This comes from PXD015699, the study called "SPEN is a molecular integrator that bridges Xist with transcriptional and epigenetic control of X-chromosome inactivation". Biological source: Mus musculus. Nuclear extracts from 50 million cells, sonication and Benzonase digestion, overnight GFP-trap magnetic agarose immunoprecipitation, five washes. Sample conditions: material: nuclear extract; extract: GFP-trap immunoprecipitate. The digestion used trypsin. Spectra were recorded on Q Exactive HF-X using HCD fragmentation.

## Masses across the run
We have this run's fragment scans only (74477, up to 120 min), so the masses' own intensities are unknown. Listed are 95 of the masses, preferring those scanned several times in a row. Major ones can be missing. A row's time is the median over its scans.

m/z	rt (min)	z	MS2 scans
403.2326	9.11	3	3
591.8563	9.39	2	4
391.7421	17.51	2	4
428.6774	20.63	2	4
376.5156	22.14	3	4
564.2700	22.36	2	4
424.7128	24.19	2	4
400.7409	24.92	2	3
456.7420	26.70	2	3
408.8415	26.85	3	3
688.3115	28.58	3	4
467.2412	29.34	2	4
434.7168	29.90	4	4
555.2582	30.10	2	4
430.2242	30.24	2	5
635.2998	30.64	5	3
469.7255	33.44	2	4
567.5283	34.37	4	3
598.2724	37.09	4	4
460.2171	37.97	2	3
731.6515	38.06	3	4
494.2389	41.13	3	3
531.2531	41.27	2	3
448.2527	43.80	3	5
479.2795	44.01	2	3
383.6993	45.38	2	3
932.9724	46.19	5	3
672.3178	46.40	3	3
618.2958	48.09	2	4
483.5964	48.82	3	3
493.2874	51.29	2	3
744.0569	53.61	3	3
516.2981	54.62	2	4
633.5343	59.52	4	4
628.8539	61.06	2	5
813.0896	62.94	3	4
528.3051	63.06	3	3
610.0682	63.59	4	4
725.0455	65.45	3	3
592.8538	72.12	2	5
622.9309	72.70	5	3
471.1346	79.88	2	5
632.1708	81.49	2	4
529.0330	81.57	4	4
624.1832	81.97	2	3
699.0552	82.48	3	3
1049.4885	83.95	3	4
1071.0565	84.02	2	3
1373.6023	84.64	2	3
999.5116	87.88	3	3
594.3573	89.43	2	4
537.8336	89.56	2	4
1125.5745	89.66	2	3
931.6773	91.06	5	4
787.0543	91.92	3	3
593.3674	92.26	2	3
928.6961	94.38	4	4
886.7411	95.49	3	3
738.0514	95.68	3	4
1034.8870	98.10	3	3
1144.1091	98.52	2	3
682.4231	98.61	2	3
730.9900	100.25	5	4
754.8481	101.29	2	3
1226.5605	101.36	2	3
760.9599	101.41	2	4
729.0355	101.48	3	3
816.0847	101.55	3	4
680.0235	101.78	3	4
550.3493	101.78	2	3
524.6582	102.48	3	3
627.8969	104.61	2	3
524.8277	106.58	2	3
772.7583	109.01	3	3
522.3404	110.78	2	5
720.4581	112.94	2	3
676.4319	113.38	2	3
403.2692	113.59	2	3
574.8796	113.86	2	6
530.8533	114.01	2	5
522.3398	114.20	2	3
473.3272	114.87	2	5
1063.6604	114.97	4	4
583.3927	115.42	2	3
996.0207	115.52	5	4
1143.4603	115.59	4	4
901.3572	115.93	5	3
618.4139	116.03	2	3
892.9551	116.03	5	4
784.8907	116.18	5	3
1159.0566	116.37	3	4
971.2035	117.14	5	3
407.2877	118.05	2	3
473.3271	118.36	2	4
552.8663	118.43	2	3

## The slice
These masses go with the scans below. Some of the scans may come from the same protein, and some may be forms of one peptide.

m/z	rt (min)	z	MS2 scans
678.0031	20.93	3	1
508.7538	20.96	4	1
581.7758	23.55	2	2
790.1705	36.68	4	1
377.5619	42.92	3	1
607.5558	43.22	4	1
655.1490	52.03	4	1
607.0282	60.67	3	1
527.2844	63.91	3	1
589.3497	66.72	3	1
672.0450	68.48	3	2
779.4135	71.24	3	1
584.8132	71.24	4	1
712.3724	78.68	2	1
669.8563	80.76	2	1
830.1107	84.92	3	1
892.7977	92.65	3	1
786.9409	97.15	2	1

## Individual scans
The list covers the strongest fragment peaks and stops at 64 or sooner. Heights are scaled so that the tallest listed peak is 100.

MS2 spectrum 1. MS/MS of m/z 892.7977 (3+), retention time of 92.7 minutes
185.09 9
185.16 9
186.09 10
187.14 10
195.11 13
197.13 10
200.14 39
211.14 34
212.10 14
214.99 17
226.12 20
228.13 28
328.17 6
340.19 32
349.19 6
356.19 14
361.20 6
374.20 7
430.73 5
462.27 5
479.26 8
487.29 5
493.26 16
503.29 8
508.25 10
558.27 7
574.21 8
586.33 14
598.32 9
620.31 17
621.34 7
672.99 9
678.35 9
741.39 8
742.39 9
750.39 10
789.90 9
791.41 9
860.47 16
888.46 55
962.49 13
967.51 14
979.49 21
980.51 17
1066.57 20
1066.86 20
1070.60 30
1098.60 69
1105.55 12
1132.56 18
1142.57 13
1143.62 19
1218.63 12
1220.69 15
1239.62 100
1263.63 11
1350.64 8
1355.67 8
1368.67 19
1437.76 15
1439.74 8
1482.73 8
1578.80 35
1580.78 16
Candidate sequences: {"LESRSPAFPLPLEPYTQEFLWR": "99%"}
Ions assigned:
- 185.09: internal SP
- 211.14: internal PL
- 340.19: internal PLE
- 361.20: y2
- 430.73: y6-H2O++
- 493.26: b9++
- 598.32: b11++
- 620.31: y9++
- 621.34: y4
- 741.39: b7
- 750.39: y5
- 789.90: y12++
- 860.47: a8
- 888.46: b8
- 962.49: y7-NH3
- 967.51: b9-H2O
- 979.49: y7
- 1070.60: a10
- 1098.60: b10
- 1142.57: y8
- 1239.62: y9
- 1350.64: y10-H2O
- 1368.67: y10
- 1437.76: b13
- 1578.80: y12

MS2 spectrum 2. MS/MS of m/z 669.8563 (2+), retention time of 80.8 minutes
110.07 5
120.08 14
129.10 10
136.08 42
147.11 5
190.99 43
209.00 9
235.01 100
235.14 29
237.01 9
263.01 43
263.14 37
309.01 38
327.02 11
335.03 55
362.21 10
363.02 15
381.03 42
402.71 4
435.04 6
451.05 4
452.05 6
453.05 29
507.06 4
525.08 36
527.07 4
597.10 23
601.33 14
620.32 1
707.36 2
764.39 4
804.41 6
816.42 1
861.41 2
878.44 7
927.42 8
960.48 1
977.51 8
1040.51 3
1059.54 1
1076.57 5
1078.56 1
Candidate sequences: {"VYVYPQQKGEK": "99%"}
Ions assigned:
- 129.10: y1-H2O
- 136.08: imm Y
- 147.11: y1
- 235.14: a2
- 263.14: b2
- 362.21: b3
- 620.32: y10++
- 861.41: b7-NH3
- 878.44: b7
- 960.48: y8-NH3
- 977.51: y8
- 1059.54: y9-NH3
- 1076.57: y9

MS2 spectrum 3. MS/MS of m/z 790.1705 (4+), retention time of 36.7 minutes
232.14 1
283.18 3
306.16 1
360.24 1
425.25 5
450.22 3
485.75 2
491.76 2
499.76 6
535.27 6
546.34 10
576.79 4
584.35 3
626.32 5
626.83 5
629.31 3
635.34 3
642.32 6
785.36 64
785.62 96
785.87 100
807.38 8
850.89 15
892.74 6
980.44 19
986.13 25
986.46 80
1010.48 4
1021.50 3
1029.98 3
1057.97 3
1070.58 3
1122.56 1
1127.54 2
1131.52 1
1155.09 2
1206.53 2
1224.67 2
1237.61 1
Candidate sequences: {"RIVTAAGAENIQKPDEKVDESGPPAPSKPR": "60%"}
Ions assigned:
- 425.25: y8++
- 584.35: y5
- 1155.09: b22++
- 1224.67: b12
- 1237.61: y12

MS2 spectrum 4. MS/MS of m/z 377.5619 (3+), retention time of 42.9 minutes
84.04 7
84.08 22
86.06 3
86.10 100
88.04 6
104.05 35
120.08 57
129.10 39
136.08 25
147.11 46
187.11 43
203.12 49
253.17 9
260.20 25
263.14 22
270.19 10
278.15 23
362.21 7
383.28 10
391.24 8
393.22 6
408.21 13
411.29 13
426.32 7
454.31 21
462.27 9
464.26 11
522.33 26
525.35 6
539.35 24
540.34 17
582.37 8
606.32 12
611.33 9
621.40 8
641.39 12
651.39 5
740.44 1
Candidate sequences: {"LRLAAGSAIMK": "99%"}
Ions assigned:
- 84.08: imm K-NH3
- 86.10: imm L/I
- 104.05: imm M
- 129.10: y1-H2O
- 147.11: y1
- 253.17: b2-NH3
- 270.19: b2
- 278.15: y2
- 362.21: b8-NH3++
- 383.28: b3
- 391.24: y3
- 426.32: a4
- 454.31: b4
- 462.27: y4
- 525.35: b5
- 582.37: b6
- 606.32: y6
- 651.39: b7-H2O
- 740.44: b8

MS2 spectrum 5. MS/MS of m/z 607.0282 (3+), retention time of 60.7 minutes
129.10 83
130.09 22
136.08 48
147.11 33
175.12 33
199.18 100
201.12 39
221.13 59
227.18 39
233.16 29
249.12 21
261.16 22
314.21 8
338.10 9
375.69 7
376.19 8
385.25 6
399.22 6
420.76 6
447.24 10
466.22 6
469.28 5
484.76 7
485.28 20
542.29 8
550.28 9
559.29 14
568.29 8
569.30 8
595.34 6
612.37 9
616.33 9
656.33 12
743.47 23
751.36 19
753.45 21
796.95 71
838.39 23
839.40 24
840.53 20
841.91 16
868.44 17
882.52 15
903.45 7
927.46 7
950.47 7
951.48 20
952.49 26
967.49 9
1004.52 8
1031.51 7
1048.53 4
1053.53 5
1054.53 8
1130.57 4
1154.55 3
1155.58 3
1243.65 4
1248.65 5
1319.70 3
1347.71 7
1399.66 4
Candidate sequences: {"LLSPLRDSPPPTSLVVK": "90%"}
Ions assigned:
- 129.10: y1-H2O
- 130.09: y1-NH3
- 147.11: y1
- 199.18: a2
- 227.18: b2
- 314.21: b3
- 399.22: internal PTSL
- 420.76: y8++
- 469.28: y9++
- 743.47: y7
- 753.45: y14++
- 796.95: y15++
- 840.53: y8
- 882.52: b8

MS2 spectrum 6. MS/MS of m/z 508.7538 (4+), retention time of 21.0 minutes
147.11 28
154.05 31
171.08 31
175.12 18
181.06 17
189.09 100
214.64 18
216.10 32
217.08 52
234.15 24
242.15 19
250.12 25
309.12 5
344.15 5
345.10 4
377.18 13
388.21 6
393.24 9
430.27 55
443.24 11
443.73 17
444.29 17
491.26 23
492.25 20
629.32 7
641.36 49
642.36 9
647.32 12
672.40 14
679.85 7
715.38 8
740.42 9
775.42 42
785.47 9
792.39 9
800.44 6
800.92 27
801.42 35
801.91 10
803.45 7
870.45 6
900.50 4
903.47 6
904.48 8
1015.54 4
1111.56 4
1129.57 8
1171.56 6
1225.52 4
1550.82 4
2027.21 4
Candidate sequences: {"SESQGNATKNDDLNKPVSK": "99%"}
Ions assigned:
- 147.11: y1
- 189.09: a2
- 217.08: b2
- 234.15: y2
- 344.15: internal GNAT
- 393.24: y7++
- 430.27: y4
- 672.40: y6
- 679.85: y12++
- 715.38: y13++
- 792.39: y15-NH3++
- 800.92: y15++
- 801.42: y15++ M+1
- 900.50: y8
- 1015.54: y9
- 1111.56: y10-H2O
- 1129.57: y10

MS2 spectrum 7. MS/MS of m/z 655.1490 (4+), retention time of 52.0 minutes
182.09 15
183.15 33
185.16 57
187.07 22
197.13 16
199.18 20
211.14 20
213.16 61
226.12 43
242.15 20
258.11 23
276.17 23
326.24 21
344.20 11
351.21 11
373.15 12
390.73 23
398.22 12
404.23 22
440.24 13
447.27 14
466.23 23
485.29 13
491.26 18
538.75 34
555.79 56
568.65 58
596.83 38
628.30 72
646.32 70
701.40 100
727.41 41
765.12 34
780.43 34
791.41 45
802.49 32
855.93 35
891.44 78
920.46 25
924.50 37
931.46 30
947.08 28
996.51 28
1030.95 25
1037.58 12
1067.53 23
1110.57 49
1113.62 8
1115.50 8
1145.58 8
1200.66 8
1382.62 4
Candidate sequences: {"VLLLTGKPKPTGVLGTVNKPLSATGR": "60%"}
Ions assigned:
- 185.16: a2
- 213.16: b2
- 326.24: b3
- 351.21: y7++
- 404.23: y4
- 491.26: y5
- 701.40: y7
- 802.49: y24+++
- 1200.66: y12

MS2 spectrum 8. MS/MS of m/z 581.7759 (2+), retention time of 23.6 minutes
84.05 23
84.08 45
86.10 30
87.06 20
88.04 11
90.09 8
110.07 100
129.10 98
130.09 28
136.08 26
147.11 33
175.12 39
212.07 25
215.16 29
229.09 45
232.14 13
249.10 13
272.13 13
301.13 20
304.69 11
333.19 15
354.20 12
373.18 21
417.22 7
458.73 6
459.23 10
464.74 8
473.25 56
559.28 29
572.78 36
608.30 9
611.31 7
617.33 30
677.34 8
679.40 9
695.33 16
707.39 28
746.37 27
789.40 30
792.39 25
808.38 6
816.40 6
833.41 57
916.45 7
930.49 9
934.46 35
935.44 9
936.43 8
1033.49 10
Candidate sequences: {"NNTSENGLTGR": "99%"}
Ions assigned:
- 84.05: imm E-H2O
- 86.10: imm L/I
- 87.06: a1
- 175.12: y1
- 212.07: b2-NH3
- 229.09: b2
- 232.14: y2
- 333.19: y3
- 458.73: y9-H2O++
- 617.33: y6
- 746.37: y7
- 833.41: y8
- 916.45: y9-H2O
- 934.46: y9

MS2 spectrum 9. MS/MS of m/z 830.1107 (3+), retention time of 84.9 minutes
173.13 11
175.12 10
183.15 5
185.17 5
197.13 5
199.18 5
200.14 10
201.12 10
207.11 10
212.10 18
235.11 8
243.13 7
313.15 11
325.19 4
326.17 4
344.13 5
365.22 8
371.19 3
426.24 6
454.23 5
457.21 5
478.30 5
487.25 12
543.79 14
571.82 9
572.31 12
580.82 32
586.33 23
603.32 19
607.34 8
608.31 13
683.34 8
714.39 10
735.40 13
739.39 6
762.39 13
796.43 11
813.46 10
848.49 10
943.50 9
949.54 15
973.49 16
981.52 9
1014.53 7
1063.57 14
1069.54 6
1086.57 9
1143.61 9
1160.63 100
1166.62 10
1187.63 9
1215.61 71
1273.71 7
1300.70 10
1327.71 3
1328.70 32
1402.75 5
Candidate sequences: {"FSSGLRNPNLEIPNTLQELFAK": "99%"}
Ions assigned:
- 200.14: y2-H2O
- 201.12: y2-NH3
- 207.11: a2
- 212.10: internal NP
- 235.11: b2
- 243.13: internal LE
- 313.15: internal PNT
- 325.19: internal PNL
- 365.22: y3
- 371.19: internal LQE
- 426.24: internal IPNT
- 454.23: internal PNLE
- 478.30: y4
- 487.25: b9++
- 543.79: b10++
- 571.82: y10-H2O++
- 572.31: y10-NH3++
- 580.82: y10++
- 607.34: y5
- 608.31: b11++
- 683.34: internal PNTLQE
- 735.40: y6
- 762.39: b7
- 848.49: y7
- 949.54: y8
- 973.49: b9
- 1063.57: y9
- 1069.54: b10-NH3
- 1086.57: b10
- 1143.61: y10-NH3
- 1160.63: y10
- 1215.61: b11
- 1273.71: y11
- 1300.70: a12
- 1328.70: b12
- 1402.75: y12

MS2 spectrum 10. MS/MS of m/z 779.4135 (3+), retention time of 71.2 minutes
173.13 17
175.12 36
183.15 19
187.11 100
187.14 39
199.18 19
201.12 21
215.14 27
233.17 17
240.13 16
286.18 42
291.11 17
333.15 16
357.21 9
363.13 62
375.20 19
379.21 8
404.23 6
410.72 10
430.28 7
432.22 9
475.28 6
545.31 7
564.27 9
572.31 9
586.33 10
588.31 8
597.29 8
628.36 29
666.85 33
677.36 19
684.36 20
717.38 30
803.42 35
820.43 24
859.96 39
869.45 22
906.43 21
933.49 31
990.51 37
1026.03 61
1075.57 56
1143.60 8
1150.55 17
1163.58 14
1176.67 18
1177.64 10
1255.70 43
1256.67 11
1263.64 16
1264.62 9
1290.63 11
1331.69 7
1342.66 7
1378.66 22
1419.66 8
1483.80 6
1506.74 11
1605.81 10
Candidate sequences: {"SVVANFIVKDLLMNDRSTGEK": "99%"}
Ions assigned:
- 187.11: b2
- 286.18: b3
- 357.21: b4
- 375.20: internal NFI
- 432.22: internal VANF
- 677.36: y6
- 684.36: y18+++
- 717.38: y19+++
- 803.42: y14++
- 859.96: y15++
- 906.43: y8
- 933.49: y16++
- 990.51: y17++
- 1026.03: y18++
- 1075.57: y19++
- 1150.55: y10
- 1263.64: y11
- 1378.66: y12
- 1605.81: y14

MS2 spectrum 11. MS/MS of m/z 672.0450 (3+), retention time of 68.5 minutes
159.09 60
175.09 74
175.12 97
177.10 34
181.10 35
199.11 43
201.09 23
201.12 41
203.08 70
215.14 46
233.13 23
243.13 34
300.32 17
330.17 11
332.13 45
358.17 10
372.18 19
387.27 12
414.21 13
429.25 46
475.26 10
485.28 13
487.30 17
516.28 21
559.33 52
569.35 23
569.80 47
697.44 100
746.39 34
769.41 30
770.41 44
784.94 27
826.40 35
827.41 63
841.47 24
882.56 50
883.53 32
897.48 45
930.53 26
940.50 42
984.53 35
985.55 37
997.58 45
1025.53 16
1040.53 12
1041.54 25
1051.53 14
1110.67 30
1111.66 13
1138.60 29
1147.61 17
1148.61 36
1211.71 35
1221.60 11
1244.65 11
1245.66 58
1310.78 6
Candidate sequences: {"RDLALVNDQLLGFVRER": "90%"}
Ions assigned:
- 175.12: y1
- 559.33: y4
- 569.35: b5
- 569.80: b10++
- 746.39: y6-NH3
- 769.41: b14-NH3++
- 897.48: b8
- 1025.53: b9
- 1138.60: b10

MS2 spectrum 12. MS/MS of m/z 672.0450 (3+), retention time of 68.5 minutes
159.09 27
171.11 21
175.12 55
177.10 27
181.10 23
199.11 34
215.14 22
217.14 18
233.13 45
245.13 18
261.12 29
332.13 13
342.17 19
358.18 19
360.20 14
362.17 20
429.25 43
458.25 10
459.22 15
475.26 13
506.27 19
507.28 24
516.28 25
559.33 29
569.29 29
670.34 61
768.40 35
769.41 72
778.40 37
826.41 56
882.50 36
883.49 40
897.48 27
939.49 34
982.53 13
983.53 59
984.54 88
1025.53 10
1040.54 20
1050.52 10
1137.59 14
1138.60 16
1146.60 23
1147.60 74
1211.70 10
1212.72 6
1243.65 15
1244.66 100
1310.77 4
Same precursor as scan 11 and at about the same time. Shared peaks include scan 11's b8, b9, b10, y1 and y4.
Candidate sequences: {"RDLALVNDQLLGFVRER": "90%"}
Ions assigned:
- 175.12: y1
- 559.33: y4
- 769.41: b14-NH3++
- 897.48: b8
- 1025.53: b9
- 1138.60: b10

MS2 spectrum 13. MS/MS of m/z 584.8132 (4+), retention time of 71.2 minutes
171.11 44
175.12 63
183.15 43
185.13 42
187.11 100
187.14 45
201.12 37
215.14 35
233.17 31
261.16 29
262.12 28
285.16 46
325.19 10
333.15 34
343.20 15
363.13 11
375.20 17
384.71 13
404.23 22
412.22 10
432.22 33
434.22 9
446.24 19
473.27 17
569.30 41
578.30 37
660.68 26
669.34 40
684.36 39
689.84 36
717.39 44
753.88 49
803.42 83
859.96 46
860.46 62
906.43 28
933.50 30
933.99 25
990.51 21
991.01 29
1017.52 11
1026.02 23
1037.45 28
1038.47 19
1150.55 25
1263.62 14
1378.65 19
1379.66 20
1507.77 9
Same neutral mass as scan 10, at another charge and at about the same time. Shared peaks include that scan's y12, y14++, y15++, y16++, y17++, y18++, y18+++ and y19+++.
Candidate sequences: {"SVVANFIVKDLLMNDRSTGEK": "99%"}
Ions assigned:
- 171.11: internal VA
- 187.11: b2
- 233.17: internal FI-CO
- 261.16: internal FI
- 262.12: internal NF
- 285.16: internal VAN
- 333.15: internal ANF
- 343.20: internal VKD
- 375.20: internal NFI
- 432.22: internal VANF
- 434.22: y4
- 446.24: internal ANFI
- 660.68: y17+++
- 684.36: y18+++
- 689.84: y12++
- 717.39: y19+++
- 753.88: y13++
- 803.42: y14++
- 859.96: y15++
- 860.46: y15++ M+1
- 906.43: y8
- 933.50: y16++
- 990.51: y17++
- 991.01: y17++ M+1
- 1017.52: y18-NH3++
- 1026.02: y18++
- 1037.45: y9
- 1150.55: y10
- 1263.62: y11
- 1378.65: y12
- 1379.66: y12 M+1

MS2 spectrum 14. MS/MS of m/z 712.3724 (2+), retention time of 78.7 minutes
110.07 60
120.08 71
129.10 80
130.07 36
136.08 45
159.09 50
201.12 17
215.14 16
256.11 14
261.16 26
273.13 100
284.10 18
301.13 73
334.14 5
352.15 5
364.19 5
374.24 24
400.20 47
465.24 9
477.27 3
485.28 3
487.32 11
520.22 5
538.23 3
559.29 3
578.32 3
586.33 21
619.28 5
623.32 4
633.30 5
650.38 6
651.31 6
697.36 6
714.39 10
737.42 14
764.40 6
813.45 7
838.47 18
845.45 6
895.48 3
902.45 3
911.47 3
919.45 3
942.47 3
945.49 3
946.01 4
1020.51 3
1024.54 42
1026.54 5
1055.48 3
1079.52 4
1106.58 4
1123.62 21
Candidate sequences: {"NWVWTSYIINK": "99%"}
Ions assigned:
- 129.10: y1-H2O
- 136.08: imm Y
- 159.09: imm W
- 261.16: y2
- 273.13: a2
- 284.10: b2-NH3
- 301.13: b2
- 334.14: internal TSY-H2O
- 352.15: internal TSY
- 364.19: internal SYI
- 374.24: y3
- 400.20: b3
- 465.24: internal TSYI
- 487.32: y4
- 650.38: y5
- 737.42: y6
- 838.47: y7
- 1024.54: y8
- 1106.58: y9-NH3
- 1123.62: y9

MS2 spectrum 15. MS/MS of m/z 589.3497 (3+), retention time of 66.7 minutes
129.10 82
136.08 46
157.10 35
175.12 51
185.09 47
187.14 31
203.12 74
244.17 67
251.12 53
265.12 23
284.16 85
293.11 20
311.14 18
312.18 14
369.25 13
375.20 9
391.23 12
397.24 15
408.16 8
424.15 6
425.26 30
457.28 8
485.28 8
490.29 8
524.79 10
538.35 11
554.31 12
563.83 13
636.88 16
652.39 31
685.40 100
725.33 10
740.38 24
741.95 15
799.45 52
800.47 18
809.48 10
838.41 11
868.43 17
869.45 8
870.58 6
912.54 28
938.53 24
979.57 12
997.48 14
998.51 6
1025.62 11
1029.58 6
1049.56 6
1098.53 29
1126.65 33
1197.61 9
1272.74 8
Candidate sequences: {"SPVIPPLGPR[+28.0313]YAVFPK": "35%"}
Ions assigned:
- 129.10: y1-H2O
- 136.08: imm Y
- 157.10: a2
- 185.09: b2
- 244.17: y2
- 284.16: b3
- 369.25: a4
- 391.23: y3
- 397.24: b4
- 636.88: y11++
- 685.40: y12++
- 741.95: y13++
- 1025.62: b10-NH3
- 1272.74: y11

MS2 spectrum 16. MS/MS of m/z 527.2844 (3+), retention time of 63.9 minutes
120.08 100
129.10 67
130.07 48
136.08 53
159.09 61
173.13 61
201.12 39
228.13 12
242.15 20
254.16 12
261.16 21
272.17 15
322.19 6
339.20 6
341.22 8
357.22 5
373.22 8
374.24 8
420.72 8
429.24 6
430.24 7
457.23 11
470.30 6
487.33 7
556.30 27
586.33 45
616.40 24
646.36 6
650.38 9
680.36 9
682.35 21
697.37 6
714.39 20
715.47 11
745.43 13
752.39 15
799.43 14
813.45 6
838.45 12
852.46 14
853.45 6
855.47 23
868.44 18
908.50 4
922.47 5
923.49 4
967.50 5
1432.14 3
Compared with scan 14, the neutral mass is about 156.10 Da heavier. Shared peaks include that scan's y2, y3, y4 and y5. Moved by the same mass: scan 14's b2 to 457.23 (b3 here), b3 to 556.30 (b4 here).
Candidate sequences: {"RNWVWTSYIINK": "99%"}
Ions assigned:
- 129.10: y1-H2O
- 136.08: imm Y
- 159.09: imm W
- 261.16: y2
- 341.22: internal IIN
- 357.22: y3-NH3
- 374.24: y3
- 429.24: a3
- 457.23: b3
- 470.30: y4-NH3
- 487.33: y4
- 556.30: b4
- 650.38: y5

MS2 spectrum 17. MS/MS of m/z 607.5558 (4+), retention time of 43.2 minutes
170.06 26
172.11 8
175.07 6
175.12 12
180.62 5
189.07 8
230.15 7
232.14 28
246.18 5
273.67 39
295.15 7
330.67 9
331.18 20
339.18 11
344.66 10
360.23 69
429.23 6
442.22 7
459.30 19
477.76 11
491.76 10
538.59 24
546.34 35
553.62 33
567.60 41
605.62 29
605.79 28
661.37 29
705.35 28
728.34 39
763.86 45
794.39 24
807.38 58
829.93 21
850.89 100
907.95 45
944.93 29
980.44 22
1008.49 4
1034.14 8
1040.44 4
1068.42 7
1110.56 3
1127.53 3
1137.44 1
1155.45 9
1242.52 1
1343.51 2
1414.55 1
Candidate sequences: {"LEWVATISGGGGNTYYPDSVKGR": "90%"}
Ions assigned:
- 172.11: y3-NH3++
- 175.12: y1
- 180.62: y3++
- 230.15: y4++
- 232.14: y2
- 273.67: y5++
- 331.18: y6++
- 360.23: y3
- 459.30: y4
- 546.34: y5
- 661.37: y6
- 1110.56: b12-H2O

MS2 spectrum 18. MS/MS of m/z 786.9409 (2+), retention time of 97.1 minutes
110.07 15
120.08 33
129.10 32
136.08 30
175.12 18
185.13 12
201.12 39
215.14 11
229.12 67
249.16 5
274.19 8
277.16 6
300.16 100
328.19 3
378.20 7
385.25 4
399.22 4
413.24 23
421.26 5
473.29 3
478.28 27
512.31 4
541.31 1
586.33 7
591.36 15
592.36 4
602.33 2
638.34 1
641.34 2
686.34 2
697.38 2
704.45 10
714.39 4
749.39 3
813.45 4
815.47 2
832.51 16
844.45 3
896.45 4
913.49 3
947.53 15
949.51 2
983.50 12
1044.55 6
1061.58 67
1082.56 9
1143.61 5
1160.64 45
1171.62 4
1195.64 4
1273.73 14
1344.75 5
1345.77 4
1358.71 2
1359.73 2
Candidate sequences: {"DLALVNDQLLGFVR": "99%"}
Ions assigned:
- 120.08: imm F
- 175.12: y1
- 185.13: internal LA
- 201.12: a2
- 229.12: b2
- 274.19: y2
- 300.16: b3
- 385.25: a4
- 413.24: b4
- 421.26: y3
- 478.28: y4
- 512.31: b5
- 591.36: y5
- 704.45: y6
- 815.47: y7-NH3
- 832.51: y7
- 947.53: y8
- 1044.55: y9-NH3
- 1061.58: y9
- 1143.61: y10-NH3
- 1160.64: y10
- 1273.73: y11

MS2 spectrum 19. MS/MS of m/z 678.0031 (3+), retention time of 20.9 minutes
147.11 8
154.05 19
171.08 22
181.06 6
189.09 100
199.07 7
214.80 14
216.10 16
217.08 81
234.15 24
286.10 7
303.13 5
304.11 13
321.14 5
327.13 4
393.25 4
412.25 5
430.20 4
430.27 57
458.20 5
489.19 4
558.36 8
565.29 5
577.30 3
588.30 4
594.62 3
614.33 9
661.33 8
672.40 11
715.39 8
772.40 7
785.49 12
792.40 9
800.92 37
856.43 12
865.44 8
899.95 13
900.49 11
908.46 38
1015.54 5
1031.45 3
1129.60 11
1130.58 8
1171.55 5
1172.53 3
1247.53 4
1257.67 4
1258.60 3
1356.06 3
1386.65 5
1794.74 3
The same neutral mass as scan 6, at another charge and at about the same time. Recurring here: that scan's y1, y2, y4, y6, y7++, y9, y13++ and y15++.
Candidate sequences: {"SESQGNATKNDDLNKPVSK": "99%"}
Ions assigned:
- 147.11: y1
- 189.09: a2
- 199.07: b2-H2O
- 216.10: internal SQ
- 217.08: b2
- 234.15: y2
- 286.10: b3-H2O
- 304.11: b3
- 393.25: y7++
- 412.25: y4-H2O
- 430.27: y4
- 489.19: b5
- 558.36: y5
- 565.29: y10++
- 672.40: y6
- 715.39: y13++
- 772.40: y14++
- 785.49: y7
- 792.40: y15-NH3++
- 800.92: y15++
- 856.43: y16-NH3++
- 908.46: y17++
- 1015.54: y9
- 1129.60: y10
- 1247.53: b12
- 1257.67: y11

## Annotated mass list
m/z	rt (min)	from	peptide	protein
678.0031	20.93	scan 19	SESQGNATKNDDLNKPVSK	Pds5a
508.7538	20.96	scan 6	SESQGNATKNDDLNKPVSK	Pds5a
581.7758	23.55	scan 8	NNTSENGLTGR	Gtf3c1
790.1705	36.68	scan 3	RIVTAAGAENIQKPDEKVDESGPPAPSKPR (uncertain)	Pds5a, if the peptide is right
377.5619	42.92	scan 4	LRLAAGSAIMK	Pds5a
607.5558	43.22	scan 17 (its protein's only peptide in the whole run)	LEWVATISGGGGNTYYPDSVKGR	Ighv5-9 (rests on one peptide)
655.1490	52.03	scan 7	VLLLTGKPKPTGVLGTVNKPLSATGR (uncertain)	Pds5a, if the peptide is right
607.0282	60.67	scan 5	LLSPLRDSPPPTSLVVK	Aff1
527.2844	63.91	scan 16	RNWVWTSYIINK	Gtf3c1
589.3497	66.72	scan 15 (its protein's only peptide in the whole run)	SPVIPPLGPR[+28.0313]YAVFPK (only a guess)	Kmt2c, if the peptide is right (rests on one peptide)
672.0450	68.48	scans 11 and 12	RDLALVNDQLLGFVRER	Pds5a
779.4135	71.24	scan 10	SVVANFIVKDLLMNDRSTGEK	Pds5a
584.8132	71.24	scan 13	SVVANFIVKDLLMNDRSTGEK	Pds5a
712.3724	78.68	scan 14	NWVWTSYIINK	Gtf3c1
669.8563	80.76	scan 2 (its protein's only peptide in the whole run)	VYVYPQQKGEK	Ext1 (rests on one peptide)
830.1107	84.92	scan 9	FSSGLRNPNLEIPNTLQELFAK	Gtf3c1
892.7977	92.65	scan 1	LESRSPAFPLPLEPYTQEFLWR	Gtf3c1
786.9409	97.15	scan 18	DLALVNDQLLGFVR	Pds5a

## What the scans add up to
- Scans 1, 8, 9, 14 and 16: 5 peptides of General transcription factor 3C polypeptide 1 (Gtf3c1, Q8K284). These scans cover residues 28-49, 1124-1135, 1139-1149 and 1372-1393 of its 2101 residues.
- Scans 4, 6, 10, 11, 12, 13, 18 and 19: 5 peptides of Sister chromatid cohesion protein PDS5 homolog A (Pds5a, Q6A026). These scans cover residues 389-405, 796-816, 887-897 and 1274-1292 of its 1332 residues. Scans 3 and 7 may belong here too.